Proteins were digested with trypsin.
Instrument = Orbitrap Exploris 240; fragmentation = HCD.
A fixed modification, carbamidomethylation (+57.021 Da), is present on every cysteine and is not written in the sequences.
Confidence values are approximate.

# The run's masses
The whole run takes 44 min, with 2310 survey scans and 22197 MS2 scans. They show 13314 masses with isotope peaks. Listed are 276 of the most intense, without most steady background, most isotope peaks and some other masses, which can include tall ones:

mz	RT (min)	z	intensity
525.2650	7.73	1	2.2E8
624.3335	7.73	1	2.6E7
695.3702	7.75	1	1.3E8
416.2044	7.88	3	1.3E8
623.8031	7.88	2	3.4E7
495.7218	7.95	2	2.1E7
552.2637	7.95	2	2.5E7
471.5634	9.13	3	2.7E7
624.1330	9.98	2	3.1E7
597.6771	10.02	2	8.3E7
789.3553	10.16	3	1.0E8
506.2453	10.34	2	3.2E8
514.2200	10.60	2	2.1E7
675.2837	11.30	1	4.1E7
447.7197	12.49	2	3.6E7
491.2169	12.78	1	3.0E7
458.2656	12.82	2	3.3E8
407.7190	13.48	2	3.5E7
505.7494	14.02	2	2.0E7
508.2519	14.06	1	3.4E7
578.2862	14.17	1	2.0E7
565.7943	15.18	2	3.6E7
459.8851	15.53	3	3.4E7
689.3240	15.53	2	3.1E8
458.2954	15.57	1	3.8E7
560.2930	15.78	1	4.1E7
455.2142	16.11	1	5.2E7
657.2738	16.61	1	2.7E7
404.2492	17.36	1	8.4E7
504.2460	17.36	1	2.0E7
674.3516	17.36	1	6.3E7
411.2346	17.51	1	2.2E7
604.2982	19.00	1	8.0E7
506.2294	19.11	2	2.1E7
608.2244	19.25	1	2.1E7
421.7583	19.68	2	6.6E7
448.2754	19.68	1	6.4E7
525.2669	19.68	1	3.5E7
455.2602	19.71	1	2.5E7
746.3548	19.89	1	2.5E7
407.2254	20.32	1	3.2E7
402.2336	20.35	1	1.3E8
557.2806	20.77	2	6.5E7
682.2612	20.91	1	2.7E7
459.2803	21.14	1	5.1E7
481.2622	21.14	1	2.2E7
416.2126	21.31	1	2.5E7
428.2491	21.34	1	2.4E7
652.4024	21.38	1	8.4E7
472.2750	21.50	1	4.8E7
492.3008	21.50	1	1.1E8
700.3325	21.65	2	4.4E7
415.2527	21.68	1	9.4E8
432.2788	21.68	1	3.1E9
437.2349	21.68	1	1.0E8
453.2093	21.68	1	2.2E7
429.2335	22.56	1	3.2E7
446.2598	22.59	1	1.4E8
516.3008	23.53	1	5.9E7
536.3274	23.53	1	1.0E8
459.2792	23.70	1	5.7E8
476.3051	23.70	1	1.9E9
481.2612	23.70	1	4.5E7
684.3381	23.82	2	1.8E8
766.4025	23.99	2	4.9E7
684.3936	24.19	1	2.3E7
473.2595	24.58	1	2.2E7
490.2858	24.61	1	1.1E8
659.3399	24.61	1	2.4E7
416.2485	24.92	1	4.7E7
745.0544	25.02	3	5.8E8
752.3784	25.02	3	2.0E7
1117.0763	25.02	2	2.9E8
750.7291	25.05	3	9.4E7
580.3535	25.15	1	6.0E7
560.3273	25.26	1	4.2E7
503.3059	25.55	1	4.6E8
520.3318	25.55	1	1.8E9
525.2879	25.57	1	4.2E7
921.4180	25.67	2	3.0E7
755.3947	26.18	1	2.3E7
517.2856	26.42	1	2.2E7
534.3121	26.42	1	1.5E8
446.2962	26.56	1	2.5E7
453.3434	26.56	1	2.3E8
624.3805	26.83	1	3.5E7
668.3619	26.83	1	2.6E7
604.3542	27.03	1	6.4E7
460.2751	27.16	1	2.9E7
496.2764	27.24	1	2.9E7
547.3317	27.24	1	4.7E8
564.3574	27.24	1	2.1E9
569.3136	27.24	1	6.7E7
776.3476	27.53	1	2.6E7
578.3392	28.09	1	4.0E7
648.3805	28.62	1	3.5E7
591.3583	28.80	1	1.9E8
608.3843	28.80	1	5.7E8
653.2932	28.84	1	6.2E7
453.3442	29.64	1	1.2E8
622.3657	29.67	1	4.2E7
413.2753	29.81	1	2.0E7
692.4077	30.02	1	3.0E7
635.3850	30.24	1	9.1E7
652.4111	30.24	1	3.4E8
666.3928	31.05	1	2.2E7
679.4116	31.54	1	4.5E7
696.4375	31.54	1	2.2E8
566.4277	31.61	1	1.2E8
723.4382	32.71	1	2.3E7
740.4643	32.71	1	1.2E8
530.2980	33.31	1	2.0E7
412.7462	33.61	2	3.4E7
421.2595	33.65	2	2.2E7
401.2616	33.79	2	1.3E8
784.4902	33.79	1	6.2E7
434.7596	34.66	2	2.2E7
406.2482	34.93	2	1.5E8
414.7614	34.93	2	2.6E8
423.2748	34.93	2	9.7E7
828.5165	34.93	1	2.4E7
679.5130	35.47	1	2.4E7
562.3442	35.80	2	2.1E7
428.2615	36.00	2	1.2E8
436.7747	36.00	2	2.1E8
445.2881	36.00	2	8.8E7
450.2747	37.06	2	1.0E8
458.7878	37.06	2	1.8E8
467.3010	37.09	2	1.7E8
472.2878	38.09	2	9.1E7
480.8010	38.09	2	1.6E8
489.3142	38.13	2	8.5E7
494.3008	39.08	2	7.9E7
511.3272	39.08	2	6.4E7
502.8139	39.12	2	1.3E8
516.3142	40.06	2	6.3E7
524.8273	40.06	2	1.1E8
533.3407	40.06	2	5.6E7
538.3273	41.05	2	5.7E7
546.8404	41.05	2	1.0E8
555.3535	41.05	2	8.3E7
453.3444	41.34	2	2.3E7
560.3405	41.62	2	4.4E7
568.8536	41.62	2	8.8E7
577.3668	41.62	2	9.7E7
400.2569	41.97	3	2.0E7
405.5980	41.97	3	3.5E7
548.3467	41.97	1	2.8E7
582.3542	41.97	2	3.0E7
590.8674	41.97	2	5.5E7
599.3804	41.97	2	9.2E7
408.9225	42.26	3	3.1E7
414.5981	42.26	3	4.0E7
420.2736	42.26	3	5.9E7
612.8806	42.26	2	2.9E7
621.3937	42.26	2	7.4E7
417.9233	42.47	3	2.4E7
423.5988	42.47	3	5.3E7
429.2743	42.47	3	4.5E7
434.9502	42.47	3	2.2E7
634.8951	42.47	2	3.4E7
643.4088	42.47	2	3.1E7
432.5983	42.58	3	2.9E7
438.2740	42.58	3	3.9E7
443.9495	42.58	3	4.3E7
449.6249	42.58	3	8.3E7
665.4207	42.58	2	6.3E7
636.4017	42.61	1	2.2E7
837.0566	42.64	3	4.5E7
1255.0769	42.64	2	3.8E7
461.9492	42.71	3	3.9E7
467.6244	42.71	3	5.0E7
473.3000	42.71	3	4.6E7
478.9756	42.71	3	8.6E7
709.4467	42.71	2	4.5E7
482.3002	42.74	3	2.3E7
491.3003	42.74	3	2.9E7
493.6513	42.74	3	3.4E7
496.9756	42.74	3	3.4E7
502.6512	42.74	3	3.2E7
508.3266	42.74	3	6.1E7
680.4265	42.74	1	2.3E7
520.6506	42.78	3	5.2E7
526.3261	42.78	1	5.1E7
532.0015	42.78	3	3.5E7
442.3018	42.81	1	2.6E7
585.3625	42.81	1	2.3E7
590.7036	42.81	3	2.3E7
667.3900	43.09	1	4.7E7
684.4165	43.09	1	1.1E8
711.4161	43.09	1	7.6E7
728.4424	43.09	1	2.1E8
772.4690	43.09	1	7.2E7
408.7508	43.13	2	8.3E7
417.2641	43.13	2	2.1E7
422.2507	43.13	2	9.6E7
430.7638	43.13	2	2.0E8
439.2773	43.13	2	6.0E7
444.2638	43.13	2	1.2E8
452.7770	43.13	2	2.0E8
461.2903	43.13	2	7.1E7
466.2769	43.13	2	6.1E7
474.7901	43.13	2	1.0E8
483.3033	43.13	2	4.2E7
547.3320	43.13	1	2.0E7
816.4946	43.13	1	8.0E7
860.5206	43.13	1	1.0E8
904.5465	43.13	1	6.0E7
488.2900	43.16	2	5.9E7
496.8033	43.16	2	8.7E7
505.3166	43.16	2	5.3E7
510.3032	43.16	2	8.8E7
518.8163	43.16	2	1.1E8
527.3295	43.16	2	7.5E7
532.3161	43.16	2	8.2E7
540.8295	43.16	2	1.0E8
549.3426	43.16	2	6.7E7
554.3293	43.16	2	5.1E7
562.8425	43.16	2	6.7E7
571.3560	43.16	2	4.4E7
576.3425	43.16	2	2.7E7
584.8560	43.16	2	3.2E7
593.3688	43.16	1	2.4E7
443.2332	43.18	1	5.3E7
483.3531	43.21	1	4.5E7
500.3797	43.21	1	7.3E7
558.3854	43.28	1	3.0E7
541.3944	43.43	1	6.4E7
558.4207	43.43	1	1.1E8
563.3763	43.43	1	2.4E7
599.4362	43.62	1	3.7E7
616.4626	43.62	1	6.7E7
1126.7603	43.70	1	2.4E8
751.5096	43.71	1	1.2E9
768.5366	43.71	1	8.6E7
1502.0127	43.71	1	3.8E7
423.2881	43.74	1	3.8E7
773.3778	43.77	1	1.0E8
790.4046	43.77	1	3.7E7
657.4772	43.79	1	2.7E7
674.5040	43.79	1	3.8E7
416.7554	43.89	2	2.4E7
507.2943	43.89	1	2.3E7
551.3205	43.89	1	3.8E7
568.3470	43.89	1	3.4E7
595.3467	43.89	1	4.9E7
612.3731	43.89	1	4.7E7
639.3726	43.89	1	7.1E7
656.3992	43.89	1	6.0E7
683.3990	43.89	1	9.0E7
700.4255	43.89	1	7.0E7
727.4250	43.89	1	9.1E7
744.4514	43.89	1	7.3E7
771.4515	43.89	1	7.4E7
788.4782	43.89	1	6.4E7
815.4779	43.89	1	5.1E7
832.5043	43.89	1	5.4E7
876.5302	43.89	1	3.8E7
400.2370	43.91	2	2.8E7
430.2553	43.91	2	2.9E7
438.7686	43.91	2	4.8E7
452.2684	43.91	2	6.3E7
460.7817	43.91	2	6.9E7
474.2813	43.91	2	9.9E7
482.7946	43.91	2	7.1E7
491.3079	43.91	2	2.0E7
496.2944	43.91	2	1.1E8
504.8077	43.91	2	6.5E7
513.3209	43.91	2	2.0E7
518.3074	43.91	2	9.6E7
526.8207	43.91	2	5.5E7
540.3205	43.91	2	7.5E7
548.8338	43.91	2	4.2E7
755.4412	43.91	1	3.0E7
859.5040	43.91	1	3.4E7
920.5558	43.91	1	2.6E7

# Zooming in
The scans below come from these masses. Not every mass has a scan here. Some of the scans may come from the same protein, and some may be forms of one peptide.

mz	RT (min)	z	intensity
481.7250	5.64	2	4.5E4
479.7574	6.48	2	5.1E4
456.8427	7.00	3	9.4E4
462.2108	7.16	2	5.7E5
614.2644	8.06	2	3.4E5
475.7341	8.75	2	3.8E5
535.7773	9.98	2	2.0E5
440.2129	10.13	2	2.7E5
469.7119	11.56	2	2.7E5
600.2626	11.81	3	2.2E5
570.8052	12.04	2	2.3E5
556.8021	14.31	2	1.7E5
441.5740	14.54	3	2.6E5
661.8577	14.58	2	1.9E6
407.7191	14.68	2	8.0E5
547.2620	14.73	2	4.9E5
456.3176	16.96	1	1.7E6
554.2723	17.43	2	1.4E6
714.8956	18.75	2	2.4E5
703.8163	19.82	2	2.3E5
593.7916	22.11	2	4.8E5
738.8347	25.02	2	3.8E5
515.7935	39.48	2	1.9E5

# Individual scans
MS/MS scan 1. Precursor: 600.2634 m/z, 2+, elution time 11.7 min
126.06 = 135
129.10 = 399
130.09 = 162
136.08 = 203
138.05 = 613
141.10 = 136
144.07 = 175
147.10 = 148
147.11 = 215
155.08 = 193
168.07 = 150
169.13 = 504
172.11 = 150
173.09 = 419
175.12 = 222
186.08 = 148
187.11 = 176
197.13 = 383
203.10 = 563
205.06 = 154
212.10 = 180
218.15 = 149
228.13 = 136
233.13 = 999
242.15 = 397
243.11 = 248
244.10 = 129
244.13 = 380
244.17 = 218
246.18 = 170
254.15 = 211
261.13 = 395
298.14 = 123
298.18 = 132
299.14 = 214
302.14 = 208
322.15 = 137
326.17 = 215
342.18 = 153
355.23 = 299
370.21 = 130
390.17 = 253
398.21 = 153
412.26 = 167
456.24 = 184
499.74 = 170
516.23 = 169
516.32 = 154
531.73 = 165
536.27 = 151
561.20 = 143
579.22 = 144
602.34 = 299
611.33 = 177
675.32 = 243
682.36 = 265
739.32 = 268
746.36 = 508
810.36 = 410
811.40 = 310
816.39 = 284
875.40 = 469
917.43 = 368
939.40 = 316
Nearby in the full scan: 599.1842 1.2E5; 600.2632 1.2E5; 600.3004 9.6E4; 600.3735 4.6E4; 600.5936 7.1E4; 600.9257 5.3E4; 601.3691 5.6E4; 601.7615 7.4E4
Matches: {"M(ox)LEAGM(diox)NVMR": "very low, 20%", "M(ox)LEAGMNVM(diox)R": "very low, 20%"}
Annotated peaks under the best match: y1 175.12, y6 739.32, y7 810.36, y8 939.40, b2 261.13, b3 390.17, b2-CH4SO 197.13, a2 233.13

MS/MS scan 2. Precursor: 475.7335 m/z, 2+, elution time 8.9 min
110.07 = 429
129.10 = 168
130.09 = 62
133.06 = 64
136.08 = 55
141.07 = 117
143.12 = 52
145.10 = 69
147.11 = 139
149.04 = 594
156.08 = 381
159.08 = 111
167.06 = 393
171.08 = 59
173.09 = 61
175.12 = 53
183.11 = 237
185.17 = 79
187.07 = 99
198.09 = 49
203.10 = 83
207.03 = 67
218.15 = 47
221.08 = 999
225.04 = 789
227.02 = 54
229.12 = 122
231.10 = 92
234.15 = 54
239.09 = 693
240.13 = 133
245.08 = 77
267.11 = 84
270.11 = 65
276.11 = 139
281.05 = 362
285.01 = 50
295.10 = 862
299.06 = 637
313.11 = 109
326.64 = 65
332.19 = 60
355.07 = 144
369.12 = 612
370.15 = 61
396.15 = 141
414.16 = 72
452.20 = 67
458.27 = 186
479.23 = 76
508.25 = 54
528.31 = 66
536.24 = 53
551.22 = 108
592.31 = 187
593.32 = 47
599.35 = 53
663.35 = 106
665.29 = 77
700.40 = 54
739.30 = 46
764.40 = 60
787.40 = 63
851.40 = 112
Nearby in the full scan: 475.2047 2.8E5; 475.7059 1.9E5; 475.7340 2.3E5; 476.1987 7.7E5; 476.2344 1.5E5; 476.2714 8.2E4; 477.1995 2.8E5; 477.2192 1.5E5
Matches: {"ADTALM(ox)NAK": "fairly high, 90%"}
Annotated peaks: y1 147.11, y2 218.15, y3 332.19, y4 479.23, y5 592.31, y6 663.35, y7 764.40, b2 187.07, y1-H2O 129.10, y1-NH3 130.09, y5-CH4SO 528.31, y6-CH4SO 599.35, y7-CH4SO 700.40, b3-H2O 270.11, a2 159.08

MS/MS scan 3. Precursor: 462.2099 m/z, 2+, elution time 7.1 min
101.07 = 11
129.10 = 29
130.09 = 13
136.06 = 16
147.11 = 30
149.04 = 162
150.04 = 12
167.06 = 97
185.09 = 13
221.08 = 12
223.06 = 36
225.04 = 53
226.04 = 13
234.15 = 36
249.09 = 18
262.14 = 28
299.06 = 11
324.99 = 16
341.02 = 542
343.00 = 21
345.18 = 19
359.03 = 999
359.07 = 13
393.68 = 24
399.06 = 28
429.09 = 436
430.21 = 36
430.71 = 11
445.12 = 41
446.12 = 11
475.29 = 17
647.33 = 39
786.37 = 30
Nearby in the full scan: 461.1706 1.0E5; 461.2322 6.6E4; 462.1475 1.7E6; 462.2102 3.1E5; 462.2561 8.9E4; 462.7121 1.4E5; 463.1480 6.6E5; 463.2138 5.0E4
Matches: {"M(ox)EGDLQSK": "fairly high, 90%"}
Annotated peaks: y1 147.11, y2 234.15, y4 475.29, y6 647.33, y1-H2O 129.10, y1-NH3 130.09, y3-NH3 345.18, a2 249.09, immonium Q 101.07

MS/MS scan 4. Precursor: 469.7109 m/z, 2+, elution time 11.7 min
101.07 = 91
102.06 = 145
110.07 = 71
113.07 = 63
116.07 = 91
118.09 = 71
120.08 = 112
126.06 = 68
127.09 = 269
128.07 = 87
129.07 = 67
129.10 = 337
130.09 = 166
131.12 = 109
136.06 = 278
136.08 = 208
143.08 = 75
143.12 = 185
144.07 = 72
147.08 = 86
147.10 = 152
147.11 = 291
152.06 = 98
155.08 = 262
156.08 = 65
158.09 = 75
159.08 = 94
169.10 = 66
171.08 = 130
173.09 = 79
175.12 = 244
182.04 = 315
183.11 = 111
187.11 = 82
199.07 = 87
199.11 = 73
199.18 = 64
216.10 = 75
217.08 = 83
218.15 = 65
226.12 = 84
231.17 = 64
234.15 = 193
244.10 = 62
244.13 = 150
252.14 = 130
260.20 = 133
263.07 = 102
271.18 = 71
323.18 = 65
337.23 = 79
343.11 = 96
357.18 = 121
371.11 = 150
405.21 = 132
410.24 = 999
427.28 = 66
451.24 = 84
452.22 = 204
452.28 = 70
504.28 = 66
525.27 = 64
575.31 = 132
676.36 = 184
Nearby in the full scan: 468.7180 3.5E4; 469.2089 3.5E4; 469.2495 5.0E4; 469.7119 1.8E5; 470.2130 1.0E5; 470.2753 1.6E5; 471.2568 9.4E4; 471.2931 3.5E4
Matches: {"DM(ox)TADELK": "fairly high, 90%"}
Annotated peaks: y1 147.11, y2 260.20, y4 504.28, y5 575.31, y6 676.36, b2 263.07, y1-H2O 129.10, y1-NH3 130.09, y4-NH3^2+ 244.13, b2-CH4SO 199.07, immonium E 102.06

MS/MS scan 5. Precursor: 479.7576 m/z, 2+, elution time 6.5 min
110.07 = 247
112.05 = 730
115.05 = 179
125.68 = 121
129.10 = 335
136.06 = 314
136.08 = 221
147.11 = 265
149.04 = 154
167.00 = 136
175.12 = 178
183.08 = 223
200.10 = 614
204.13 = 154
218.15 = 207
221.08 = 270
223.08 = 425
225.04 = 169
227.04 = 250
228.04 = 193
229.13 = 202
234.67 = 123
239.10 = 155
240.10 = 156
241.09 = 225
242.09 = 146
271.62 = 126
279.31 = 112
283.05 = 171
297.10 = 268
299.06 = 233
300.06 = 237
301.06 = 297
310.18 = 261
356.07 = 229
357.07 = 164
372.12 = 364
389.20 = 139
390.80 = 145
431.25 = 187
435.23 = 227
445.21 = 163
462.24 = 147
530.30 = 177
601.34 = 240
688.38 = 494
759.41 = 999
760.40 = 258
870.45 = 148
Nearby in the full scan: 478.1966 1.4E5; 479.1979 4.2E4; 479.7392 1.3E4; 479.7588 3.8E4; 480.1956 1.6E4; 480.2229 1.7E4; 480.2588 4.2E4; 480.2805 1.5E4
Matches: {"AQASAVQQR": "high, 99%"}
Annotated peaks: y1 175.12, y4 530.30, y5 601.34, y6 688.38, y7 759.41, b2 200.10, y8-NH3 870.45, y8-H2O^2+ 435.23, b2-NH3 183.08

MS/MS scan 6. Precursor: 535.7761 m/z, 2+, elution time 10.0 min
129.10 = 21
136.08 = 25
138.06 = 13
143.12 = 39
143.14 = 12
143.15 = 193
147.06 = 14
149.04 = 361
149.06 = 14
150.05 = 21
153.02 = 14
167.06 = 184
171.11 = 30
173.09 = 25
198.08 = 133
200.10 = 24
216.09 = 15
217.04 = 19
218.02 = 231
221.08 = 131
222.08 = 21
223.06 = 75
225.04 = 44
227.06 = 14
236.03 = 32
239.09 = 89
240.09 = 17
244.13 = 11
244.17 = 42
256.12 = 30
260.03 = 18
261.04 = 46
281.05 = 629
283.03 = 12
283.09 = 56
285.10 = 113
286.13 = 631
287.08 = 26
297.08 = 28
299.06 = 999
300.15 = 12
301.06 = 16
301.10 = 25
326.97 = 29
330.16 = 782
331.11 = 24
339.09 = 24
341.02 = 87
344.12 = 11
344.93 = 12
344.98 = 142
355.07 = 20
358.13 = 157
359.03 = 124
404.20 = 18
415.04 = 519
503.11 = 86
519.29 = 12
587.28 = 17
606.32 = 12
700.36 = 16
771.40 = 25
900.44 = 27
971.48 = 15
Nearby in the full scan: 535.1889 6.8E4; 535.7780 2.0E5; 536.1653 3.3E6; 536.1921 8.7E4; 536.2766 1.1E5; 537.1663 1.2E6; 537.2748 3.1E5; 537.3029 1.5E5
Matches: {"VAEAINNDPK": "fairly high, 90%"}
Annotated peaks: y2 244.17, y5 587.28, y6 700.36, y7 771.40, y8 900.44, y9 971.48, b2 171.11, b3 300.15, y1-H2O 129.10, a2 143.12

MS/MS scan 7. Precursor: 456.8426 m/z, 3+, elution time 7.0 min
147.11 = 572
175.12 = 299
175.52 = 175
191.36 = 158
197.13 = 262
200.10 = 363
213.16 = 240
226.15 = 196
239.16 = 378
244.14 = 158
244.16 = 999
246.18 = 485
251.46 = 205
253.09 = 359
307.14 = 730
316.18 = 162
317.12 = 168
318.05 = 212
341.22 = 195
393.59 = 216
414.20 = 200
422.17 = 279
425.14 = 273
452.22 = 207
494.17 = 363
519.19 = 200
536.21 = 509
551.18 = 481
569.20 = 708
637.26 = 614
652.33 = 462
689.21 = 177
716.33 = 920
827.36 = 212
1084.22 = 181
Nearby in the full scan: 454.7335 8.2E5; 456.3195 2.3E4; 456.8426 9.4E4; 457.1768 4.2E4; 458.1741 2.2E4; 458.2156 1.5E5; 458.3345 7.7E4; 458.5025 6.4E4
Matches: {"HDGDSGYTNDCK": "high, 99%"}
Annotated peaks: y1 147.11, y2 307.14, y3 422.17, y4 536.21, y5 637.26, b2 253.09, b4 425.14, b6 569.20, y4-NH3 519.19, b5-H2O 494.17, b6-H2O 551.18

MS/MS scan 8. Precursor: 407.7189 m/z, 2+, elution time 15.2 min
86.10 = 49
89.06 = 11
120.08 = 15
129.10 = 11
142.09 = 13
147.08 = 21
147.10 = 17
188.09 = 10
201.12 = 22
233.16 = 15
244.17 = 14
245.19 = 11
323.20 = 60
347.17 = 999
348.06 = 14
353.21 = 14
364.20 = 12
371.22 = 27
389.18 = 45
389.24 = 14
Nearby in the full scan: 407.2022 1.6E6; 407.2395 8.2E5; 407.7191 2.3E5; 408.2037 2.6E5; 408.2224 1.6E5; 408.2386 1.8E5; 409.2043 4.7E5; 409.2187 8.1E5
Matches: {"EVVTQPAA": "low, 60%"}
Annotated peaks: a2 201.12

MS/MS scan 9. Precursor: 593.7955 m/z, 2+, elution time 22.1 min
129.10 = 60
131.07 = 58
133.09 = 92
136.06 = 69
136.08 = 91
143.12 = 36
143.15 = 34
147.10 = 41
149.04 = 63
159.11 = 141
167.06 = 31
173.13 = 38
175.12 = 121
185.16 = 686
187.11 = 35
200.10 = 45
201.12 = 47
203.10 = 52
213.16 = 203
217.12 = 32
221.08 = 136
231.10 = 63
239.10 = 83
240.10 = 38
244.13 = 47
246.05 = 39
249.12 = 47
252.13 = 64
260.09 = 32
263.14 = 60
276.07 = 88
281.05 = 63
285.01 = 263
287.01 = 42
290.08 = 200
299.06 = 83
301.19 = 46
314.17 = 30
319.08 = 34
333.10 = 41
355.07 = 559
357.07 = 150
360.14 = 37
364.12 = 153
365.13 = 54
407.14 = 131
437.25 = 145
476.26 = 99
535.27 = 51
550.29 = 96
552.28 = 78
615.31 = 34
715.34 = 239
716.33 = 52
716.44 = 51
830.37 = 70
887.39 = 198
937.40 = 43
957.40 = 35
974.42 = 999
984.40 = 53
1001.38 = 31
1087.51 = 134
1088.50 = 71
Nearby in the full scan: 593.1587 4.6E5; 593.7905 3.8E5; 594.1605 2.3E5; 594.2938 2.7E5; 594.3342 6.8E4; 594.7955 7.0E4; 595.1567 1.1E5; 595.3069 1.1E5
Matches: {"VLSGDYDYVR": "fairly high, 90%"}
Annotated peaks: y1 175.12, y3 437.25, y4 552.28, y5 715.34, y6 830.37, y7 887.39, y8 974.42, y9 1087.51, b2 213.16, y8-NH3 957.40, a2 185.16, internal LS-CO 173.13, internal LS 201.12, internal SGD 260.09, internal YV 263.14, immonium Y 136.08

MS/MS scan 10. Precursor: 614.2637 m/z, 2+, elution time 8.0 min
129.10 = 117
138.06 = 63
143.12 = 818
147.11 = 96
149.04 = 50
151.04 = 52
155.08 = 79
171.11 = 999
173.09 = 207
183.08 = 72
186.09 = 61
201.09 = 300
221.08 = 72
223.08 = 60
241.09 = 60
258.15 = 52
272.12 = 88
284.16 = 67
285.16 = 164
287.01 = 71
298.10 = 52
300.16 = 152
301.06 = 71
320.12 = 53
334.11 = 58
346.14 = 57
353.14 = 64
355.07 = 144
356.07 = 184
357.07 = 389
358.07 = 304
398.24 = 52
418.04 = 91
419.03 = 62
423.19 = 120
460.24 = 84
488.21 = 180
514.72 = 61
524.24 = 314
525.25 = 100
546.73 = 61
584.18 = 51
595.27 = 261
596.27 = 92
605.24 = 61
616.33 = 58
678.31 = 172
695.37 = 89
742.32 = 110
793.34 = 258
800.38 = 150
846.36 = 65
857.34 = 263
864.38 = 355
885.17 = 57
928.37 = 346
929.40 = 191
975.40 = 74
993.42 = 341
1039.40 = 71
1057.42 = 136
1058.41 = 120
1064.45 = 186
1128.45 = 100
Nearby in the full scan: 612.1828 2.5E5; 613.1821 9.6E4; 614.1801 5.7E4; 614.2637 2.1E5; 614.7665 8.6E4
Matches: {"VAEADM(ox)ATM(ox)EK": "high, 99%"}
Annotated peaks: y1 147.11, y3 423.19, y4 524.24, y5 595.27, y6 742.32, y7 857.34, y8 928.37, y9 1057.42, y10 1128.45, b2 171.11, b3 300.16, y1-H2O 129.10, y2-H2O 258.15, y4-CH4SO 460.24, y6-CH4SO 678.31, y7-CH4SO 793.34, y8-CH4SO 864.38, y9-CH4SO 993.42, y9-H2O 1039.40, y10-CH4SO 1064.45, a2 143.12, internal AEA 272.12, internal ADM(ox) 334.11

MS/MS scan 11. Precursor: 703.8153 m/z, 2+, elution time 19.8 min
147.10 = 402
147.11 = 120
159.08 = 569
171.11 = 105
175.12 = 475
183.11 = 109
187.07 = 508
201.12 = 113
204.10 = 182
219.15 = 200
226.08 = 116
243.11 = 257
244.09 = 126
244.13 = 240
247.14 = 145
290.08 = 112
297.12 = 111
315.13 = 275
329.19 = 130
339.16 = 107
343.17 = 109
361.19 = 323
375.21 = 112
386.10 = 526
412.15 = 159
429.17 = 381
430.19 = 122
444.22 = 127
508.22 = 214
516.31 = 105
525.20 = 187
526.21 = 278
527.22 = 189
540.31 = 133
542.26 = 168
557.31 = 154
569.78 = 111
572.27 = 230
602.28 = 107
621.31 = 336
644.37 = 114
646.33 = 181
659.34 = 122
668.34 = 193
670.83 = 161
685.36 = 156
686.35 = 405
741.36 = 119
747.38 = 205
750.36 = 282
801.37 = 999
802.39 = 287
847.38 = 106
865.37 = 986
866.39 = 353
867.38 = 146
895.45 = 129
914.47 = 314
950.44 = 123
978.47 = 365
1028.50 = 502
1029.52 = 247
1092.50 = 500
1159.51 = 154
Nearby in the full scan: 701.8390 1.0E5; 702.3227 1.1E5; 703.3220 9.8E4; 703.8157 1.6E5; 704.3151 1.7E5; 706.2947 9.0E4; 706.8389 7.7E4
Matches: {"DAQNIDELM(ox)GER": "high, 99%"}
Annotated peaks: y1 175.12, y3 361.19, y4 508.22, y5 621.31, y6 750.36, y7 865.37, y8 978.47, y9 1092.50, b2 187.07, b3 315.13, b4 429.17, b5 542.26, y4-CH4SO 444.22, y5-CH4SO 557.31, y6-CH4SO 686.35, y7-CH4SO 801.37, y9-CH4SO 1028.50, y10-NH3^2+ 602.28, b3-H2O 297.12, b4-NH3 412.15, a2 159.08, internal NID 343.17

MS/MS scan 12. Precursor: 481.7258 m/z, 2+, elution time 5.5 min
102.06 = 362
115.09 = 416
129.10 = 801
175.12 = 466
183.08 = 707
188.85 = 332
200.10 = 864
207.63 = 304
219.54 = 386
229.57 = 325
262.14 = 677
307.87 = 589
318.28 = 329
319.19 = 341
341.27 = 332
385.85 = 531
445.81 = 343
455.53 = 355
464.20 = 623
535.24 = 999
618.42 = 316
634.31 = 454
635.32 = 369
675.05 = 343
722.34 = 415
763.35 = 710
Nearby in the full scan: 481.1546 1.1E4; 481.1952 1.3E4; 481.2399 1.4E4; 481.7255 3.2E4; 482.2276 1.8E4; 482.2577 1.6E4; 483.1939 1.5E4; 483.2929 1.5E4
Matches: {"AQEVASDDK": "high, 99%"}
Annotated peaks: y2 262.14, y4 464.20, y5 535.24, y6 634.31, y7 763.35, b2 200.10, y1-H2O 129.10, b2-NH3 183.08, immonium E 102.06

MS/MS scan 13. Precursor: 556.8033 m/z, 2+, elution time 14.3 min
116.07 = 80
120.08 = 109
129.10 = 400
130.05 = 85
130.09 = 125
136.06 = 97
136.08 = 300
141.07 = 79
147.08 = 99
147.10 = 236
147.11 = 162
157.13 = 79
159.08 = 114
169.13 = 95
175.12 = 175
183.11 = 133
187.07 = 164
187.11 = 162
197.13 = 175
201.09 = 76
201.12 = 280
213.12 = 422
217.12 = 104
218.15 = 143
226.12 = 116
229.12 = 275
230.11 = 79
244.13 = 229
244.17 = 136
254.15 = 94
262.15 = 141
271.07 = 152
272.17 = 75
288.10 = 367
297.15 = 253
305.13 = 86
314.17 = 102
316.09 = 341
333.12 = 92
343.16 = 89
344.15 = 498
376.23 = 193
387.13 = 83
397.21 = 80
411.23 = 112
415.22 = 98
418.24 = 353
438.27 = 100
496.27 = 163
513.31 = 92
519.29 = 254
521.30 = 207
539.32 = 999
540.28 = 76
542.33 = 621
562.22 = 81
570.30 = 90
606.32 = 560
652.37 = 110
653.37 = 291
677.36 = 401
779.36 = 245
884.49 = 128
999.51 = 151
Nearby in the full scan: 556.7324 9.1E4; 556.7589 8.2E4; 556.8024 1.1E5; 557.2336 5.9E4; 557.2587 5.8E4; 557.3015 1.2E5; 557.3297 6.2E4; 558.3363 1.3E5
Matches: {"LDDVQPAQVK": "high, 99%"}
Annotated peaks: y1 147.11, y5 542.33, y8 884.49, y9 999.51, b2 229.12, b3 344.15, y1-H2O 129.10, y1-NH3 130.09, y6-NH3 653.37, a2 201.12, internal QPA 297.15, internal DVQ 343.16

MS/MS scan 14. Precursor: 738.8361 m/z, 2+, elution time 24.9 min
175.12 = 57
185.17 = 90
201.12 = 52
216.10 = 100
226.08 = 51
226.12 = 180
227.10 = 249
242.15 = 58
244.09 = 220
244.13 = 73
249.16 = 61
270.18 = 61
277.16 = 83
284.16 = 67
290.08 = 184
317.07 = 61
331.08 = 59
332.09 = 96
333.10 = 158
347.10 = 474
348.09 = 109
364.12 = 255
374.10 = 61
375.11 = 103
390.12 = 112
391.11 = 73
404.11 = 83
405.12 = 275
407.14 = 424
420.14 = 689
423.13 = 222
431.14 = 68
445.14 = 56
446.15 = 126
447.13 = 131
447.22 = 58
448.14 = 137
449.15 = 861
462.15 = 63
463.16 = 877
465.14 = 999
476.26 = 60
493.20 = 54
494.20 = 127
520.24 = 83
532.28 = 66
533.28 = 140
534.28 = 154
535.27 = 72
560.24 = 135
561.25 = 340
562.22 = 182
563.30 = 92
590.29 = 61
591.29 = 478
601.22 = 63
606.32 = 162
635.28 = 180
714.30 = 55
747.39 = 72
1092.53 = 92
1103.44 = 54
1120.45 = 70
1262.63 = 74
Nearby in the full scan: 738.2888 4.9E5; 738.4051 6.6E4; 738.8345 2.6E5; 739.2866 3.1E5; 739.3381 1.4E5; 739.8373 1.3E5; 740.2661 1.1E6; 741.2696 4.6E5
Matches: {"NEYLDQDNQIQP": "fairly high, 90%"}
Annotated peaks: y2 244.13, b2 244.09, b4 520.24, b9 1120.45, y2-H2O 226.12, y2-NH3 227.10, b2-H2O 226.08, b9-NH3 1103.44, a2 216.10

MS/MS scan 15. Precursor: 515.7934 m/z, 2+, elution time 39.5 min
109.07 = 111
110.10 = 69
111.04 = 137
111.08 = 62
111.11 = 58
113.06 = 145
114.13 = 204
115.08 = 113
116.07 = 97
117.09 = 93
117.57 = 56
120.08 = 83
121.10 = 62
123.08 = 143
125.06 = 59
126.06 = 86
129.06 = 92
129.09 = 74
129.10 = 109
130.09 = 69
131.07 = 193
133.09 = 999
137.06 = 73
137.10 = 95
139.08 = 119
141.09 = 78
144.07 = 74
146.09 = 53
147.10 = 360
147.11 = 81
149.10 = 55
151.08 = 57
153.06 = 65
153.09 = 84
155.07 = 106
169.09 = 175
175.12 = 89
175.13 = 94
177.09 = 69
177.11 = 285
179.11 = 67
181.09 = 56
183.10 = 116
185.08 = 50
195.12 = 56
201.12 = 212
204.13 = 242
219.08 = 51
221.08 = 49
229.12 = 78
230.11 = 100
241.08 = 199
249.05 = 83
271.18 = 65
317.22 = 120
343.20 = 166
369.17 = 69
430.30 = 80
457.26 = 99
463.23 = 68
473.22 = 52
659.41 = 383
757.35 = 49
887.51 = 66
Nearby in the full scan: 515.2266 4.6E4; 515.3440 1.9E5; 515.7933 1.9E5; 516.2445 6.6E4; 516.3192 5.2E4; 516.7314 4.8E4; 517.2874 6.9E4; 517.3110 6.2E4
Matches: {"(ac)-TDITQLLGK": "high, 99%"}
Annotated peaks: y1 147.11, y2 204.13, y3 317.22, y4 430.30, y6 659.41, y8 887.51, b1 144.07, b4 473.22, y1-H2O 129.10, y1-NH3 130.09, b2-H2O 241.08, a1 116.07

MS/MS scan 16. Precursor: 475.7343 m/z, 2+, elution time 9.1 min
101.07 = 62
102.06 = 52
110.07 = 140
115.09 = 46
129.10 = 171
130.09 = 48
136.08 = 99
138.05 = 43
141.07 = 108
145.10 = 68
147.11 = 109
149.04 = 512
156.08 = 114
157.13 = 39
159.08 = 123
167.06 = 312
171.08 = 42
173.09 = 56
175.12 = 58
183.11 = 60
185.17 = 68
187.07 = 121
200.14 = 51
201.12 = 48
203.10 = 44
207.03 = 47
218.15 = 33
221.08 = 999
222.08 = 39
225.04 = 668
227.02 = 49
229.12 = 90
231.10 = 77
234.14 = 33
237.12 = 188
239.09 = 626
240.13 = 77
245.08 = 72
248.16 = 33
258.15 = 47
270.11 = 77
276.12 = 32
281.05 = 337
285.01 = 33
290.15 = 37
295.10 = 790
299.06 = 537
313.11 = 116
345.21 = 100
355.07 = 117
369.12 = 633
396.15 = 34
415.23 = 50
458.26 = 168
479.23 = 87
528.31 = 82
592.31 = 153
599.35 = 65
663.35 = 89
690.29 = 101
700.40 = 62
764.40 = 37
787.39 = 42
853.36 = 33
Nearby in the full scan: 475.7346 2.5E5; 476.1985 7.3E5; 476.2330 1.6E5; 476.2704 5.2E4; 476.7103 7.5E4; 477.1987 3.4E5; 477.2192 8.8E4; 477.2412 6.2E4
The same precursor as scan 2 and at about the same time. Recurring here: scan 2's b2, y1, y2, y4, y5, y6 and y7.
Matches: {"ADTALM(ox)NAK": "fairly high, 90%"}
Annotated peaks: y1 147.11, y2 218.15, y4 479.23, y5 592.31, y6 663.35, y7 764.40, b2 187.07, y1-H2O 129.10, y1-NH3 130.09, y2-H2O 200.14, y2-NH3 201.12, y4-CH4SO 415.23, y5-CH4SO 528.31, y6-CH4SO 599.35, y7-CH4SO 700.40, b3-H2O 270.11, a2 159.08

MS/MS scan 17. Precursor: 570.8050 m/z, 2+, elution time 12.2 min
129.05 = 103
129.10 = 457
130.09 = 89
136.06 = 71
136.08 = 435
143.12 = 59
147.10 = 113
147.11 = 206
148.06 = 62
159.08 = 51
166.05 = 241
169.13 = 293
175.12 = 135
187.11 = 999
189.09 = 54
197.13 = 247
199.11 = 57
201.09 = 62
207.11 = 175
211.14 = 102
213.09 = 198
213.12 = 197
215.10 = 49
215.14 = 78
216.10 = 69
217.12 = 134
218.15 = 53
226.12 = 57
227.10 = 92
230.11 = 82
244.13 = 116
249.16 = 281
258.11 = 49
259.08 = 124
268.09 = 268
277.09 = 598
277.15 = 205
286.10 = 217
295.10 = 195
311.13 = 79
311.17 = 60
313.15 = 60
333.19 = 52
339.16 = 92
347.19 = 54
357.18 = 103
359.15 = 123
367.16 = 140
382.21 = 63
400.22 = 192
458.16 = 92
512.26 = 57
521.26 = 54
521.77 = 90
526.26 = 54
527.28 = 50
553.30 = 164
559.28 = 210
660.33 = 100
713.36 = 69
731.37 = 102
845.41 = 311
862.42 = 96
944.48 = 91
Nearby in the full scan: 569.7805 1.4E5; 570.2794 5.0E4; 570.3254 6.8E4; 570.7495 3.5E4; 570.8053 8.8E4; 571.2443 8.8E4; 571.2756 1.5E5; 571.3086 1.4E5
Matches: {"VPVNATPESAR": "high, 99%"}
Annotated peaks: y1 175.12, y3 333.19, y5 559.28, y6 660.33, y7 731.37, y8 845.41, y9 944.48, y10^2+ 521.26, b2 197.13, y7-H2O 713.36, y7-H2O^2+ 357.18, y10-H2O^2+ 512.26, a2 169.13

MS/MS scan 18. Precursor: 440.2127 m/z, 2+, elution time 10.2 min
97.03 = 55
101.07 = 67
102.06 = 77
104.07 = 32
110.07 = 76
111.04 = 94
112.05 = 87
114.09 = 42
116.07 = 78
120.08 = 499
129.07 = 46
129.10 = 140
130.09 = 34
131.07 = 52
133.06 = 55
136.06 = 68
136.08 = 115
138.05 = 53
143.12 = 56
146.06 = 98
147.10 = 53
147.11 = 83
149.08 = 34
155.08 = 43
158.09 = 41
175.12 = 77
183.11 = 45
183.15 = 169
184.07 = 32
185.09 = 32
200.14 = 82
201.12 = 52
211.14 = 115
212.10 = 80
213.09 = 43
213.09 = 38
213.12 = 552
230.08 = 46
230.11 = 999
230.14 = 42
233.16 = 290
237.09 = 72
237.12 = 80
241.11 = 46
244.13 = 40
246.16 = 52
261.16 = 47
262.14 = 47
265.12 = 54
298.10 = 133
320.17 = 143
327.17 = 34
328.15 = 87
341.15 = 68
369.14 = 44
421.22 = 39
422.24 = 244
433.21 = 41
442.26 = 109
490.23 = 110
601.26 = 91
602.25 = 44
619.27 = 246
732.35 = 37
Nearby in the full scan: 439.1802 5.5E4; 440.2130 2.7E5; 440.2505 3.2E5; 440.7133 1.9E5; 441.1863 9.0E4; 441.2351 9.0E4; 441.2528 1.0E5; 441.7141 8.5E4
Matches: {"FIEGGNDK": "high, 99%"}
Annotated peaks: y1 147.11, y2 262.14, y4 433.21, y5 490.23, y6 619.27, y7 732.35, b2 261.16, y1-H2O 129.10, y1-NH3 130.09, y2-H2O 244.13, y6-NH3 602.25, b6-NH3 601.26, a2 233.16, immonium E 102.06, immonium F 120.08

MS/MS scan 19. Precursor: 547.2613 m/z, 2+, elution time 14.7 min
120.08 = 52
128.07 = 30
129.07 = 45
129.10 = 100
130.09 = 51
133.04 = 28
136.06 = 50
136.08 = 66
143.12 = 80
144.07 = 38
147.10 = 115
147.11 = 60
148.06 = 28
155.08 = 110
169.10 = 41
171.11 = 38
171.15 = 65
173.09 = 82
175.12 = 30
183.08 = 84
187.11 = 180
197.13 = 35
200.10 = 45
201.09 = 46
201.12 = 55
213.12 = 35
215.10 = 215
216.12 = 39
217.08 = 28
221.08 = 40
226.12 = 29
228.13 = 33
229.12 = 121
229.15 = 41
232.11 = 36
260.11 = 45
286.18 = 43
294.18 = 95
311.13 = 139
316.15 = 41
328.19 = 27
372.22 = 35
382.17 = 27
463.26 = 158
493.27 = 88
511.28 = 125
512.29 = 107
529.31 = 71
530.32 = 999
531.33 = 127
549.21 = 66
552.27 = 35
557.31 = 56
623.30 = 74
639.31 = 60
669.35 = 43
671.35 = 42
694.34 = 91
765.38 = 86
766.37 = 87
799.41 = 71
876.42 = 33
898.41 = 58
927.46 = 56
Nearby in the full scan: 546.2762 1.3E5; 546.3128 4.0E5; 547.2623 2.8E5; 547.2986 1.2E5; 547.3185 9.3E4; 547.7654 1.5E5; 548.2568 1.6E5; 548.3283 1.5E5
Matches: {"EAQAAAEEFK": "high, 99%"}
Annotated peaks: y1 147.11, y2 294.18, y4 552.27, y5 623.30, y6 694.34, y7 765.38, b2 201.09, y1-H2O 129.10, y1-NH3 130.09, y8-NH3 876.42, b2-H2O 183.08, b3-H2O 311.13, b4-H2O 382.17, a2 173.09, immonium F 120.08

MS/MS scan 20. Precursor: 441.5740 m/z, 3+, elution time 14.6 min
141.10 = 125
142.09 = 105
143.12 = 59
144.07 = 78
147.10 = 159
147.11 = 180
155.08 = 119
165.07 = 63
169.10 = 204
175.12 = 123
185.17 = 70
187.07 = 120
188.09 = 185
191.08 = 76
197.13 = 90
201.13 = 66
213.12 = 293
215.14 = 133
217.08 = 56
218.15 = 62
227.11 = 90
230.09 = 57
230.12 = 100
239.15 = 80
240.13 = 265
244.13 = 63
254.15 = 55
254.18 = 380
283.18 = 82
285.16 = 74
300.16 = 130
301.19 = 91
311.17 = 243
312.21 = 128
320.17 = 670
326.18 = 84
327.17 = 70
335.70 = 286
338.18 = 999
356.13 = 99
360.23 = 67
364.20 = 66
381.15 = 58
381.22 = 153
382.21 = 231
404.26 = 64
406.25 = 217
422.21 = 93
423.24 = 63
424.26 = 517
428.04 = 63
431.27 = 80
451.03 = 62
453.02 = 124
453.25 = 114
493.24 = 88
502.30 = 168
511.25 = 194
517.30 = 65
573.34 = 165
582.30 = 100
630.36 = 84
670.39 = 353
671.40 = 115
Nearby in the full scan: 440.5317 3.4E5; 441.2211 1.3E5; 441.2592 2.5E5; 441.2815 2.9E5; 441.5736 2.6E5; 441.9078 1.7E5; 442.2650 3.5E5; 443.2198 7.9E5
Matches: {"EAAPAAAAPAAAAAAK": "high, 99%"}
Annotated peaks: y1 147.11, y2 218.15, y4 360.23, y5 431.27, y6 502.30, y7 573.34, y8 670.39, y8^2+ 335.70, b6 511.25, b7 582.30, y2-NH3 201.13, b5-H2O 422.21, b6-H2O 493.24, a3 244.13, internal AAP 240.13, internal AAAA 285.16, internal AAPA 311.17, internal PAAAA 382.21, internal PAAAAA 453.25

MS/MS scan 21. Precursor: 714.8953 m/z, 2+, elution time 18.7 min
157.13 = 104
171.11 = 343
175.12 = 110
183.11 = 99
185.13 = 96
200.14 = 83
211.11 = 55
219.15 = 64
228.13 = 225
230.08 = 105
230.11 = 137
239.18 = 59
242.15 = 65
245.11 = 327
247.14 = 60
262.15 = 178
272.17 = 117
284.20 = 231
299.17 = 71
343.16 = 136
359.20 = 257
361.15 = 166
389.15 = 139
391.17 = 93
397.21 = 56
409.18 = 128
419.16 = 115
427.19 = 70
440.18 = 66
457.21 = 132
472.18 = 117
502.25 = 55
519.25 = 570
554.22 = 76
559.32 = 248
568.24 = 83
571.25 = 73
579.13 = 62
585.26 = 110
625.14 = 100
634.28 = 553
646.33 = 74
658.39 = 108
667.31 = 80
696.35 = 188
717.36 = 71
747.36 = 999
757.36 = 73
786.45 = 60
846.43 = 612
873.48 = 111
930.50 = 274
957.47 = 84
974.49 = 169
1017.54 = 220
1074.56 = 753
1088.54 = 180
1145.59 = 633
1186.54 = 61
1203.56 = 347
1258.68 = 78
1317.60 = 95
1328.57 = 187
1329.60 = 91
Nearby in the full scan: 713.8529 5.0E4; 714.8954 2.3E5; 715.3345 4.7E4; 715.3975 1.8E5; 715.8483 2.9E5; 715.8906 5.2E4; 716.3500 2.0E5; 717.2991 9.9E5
Matches: {"VAIAGSGSQVTVSPR": "high, 99%"}
Annotated peaks: y1 175.12, y2 272.17, y3 359.20, y5 559.32, y6 658.39, y7 786.45, y8 873.48, y9 930.50, y10 1017.54, y11 1074.56, y12 1145.59, y13 1258.68, b2 171.11, b3 284.20, internal IAG 242.15
Looks chimeric with: INDNQVIDGAESR, 2+, precursor 715.85. Ions: b2 228.13, y2 262.15, b3 343.16, y5 519.25, b5 585.26, y6 634.28, y7 747.36, y8 846.43, y9 974.49, y10 1088.54, y11 1203.56, y12 1317.60

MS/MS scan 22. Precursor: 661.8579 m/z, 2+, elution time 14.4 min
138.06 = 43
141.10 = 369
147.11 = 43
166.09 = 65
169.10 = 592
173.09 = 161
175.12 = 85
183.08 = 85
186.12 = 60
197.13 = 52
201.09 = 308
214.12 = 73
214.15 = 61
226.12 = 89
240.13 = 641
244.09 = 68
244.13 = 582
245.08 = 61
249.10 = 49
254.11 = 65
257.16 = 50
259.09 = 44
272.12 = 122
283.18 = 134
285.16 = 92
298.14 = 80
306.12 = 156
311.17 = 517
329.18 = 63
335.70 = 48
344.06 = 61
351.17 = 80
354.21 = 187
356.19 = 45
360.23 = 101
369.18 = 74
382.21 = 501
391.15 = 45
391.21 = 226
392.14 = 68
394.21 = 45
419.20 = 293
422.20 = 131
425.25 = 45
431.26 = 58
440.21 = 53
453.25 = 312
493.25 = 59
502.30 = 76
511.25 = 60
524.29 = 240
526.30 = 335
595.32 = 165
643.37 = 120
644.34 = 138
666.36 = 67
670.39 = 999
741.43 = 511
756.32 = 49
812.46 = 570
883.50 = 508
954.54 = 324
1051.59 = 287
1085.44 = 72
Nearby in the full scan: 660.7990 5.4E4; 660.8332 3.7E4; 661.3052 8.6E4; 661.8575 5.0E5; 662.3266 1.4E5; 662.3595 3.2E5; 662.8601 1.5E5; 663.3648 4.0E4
The same neutral mass as scan 20, at another charge and at about the same time. Shared peaks include that scan's b6, y1, y4, y5, y6, y8 and y8^2+.
Matches: {"EAAPAAAAPAAAAAAK": "high, 99%"}
Annotated peaks: y1 147.11, y4 360.23, y5 431.26, y6 502.30, y8 670.39, y8^2+ 335.70, y9 741.43, y10 812.46, y11 883.50, y12 954.54, y13 1051.59, y13^2+ 526.30, b2 201.09, b3 272.12, b4 369.18, b5 440.21, b6 511.25, b2-H2O 183.08, b3-H2O 254.11, b4-H2O 351.17, b5-H2O 422.20, b6-H2O 493.25, a2 173.09, a3 244.13, internal AP-CO 141.10, internal AP 169.10, internal AAA 214.12, internal AAP 240.13, internal AAAA 285.16, internal AAPA 311.17, internal PAAAA 382.21, internal PAAAAA 453.25

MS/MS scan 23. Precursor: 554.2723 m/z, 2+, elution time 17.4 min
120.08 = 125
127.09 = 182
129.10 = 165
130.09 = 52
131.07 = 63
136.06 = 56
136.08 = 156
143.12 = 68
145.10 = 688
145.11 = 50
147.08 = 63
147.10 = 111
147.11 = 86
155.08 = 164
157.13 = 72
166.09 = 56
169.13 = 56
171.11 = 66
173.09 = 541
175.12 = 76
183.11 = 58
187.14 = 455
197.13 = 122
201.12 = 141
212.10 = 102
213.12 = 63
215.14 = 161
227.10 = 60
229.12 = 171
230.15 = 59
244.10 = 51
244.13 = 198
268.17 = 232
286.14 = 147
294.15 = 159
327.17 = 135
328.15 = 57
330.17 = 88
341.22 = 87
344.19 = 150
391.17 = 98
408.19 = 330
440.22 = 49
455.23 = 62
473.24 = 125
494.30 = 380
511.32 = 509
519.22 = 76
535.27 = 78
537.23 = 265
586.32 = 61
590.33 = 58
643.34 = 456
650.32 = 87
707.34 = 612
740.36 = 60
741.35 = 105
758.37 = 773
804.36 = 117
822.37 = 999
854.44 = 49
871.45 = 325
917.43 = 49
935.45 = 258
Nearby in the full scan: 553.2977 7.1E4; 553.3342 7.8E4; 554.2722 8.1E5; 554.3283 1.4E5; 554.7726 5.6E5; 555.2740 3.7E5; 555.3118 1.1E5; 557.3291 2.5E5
Matches: {"ATIDGLENM(ox)K": "high, 99%"}
Annotated peaks: y1 147.11, y2 294.15, y3 408.19, y4 537.23, y5 650.32, y6 707.34, y7 822.37, y8 935.45, b2 173.09, y1-H2O 129.10, y1-NH3 130.09, y2-CH4SO 230.15, y3-CH4SO 344.19, y3-NH3 391.17, y4-CH4SO 473.24, y4-H2O 519.22, y5-CH4SO 586.32, y6-CH4SO 643.34, y7-CH4SO 758.37, y7-H2O 804.36, y8-CH4SO 871.45, y8-H2O 917.43, b2-H2O 155.08, b3-H2O 268.17, b5-H2O 440.22, a2 145.10, internal GL-CO 143.12, internal GL 171.11, internal TI-CO 187.14, internal TI-H2O 197.13, internal ID-CO 201.12, internal TI 215.14, internal ID 229.12, internal IDG 286.14, internal TID 330.17

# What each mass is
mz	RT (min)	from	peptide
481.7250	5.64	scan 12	AQEVASDDK
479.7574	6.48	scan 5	AQASAVQQR
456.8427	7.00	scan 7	HDGDSGYTNDCK
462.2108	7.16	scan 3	M(ox)EGDLQSK
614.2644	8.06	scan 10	VAEADM(ox)ATM(ox)EK
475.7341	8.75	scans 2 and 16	ADTALM(ox)NAK
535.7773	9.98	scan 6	VAEAINNDPK
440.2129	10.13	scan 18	FIEGGNDK
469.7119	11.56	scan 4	DM(ox)TADELK
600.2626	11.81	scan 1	M(ox)LEAGM(diox)NVMR (only a guess)
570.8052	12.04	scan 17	VPVNATPESAR
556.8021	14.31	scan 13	LDDVQPAQVK
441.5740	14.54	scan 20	EAAPAAAAPAAAAAAK
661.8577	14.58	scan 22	EAAPAAAAPAAAAAAK
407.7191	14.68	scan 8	EVVTQPAA (uncertain)
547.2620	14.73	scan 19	EAQAAAEEFK
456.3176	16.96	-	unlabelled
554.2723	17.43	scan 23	ATIDGLENM(ox)K
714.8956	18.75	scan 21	VAIAGSGSQVTVSPR
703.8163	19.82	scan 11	DAQNIDELM(ox)GER
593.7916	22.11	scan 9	VLSGDYDYVR
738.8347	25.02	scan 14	NEYLDQDNQIQP
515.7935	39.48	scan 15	(ac)-TDITQLLGK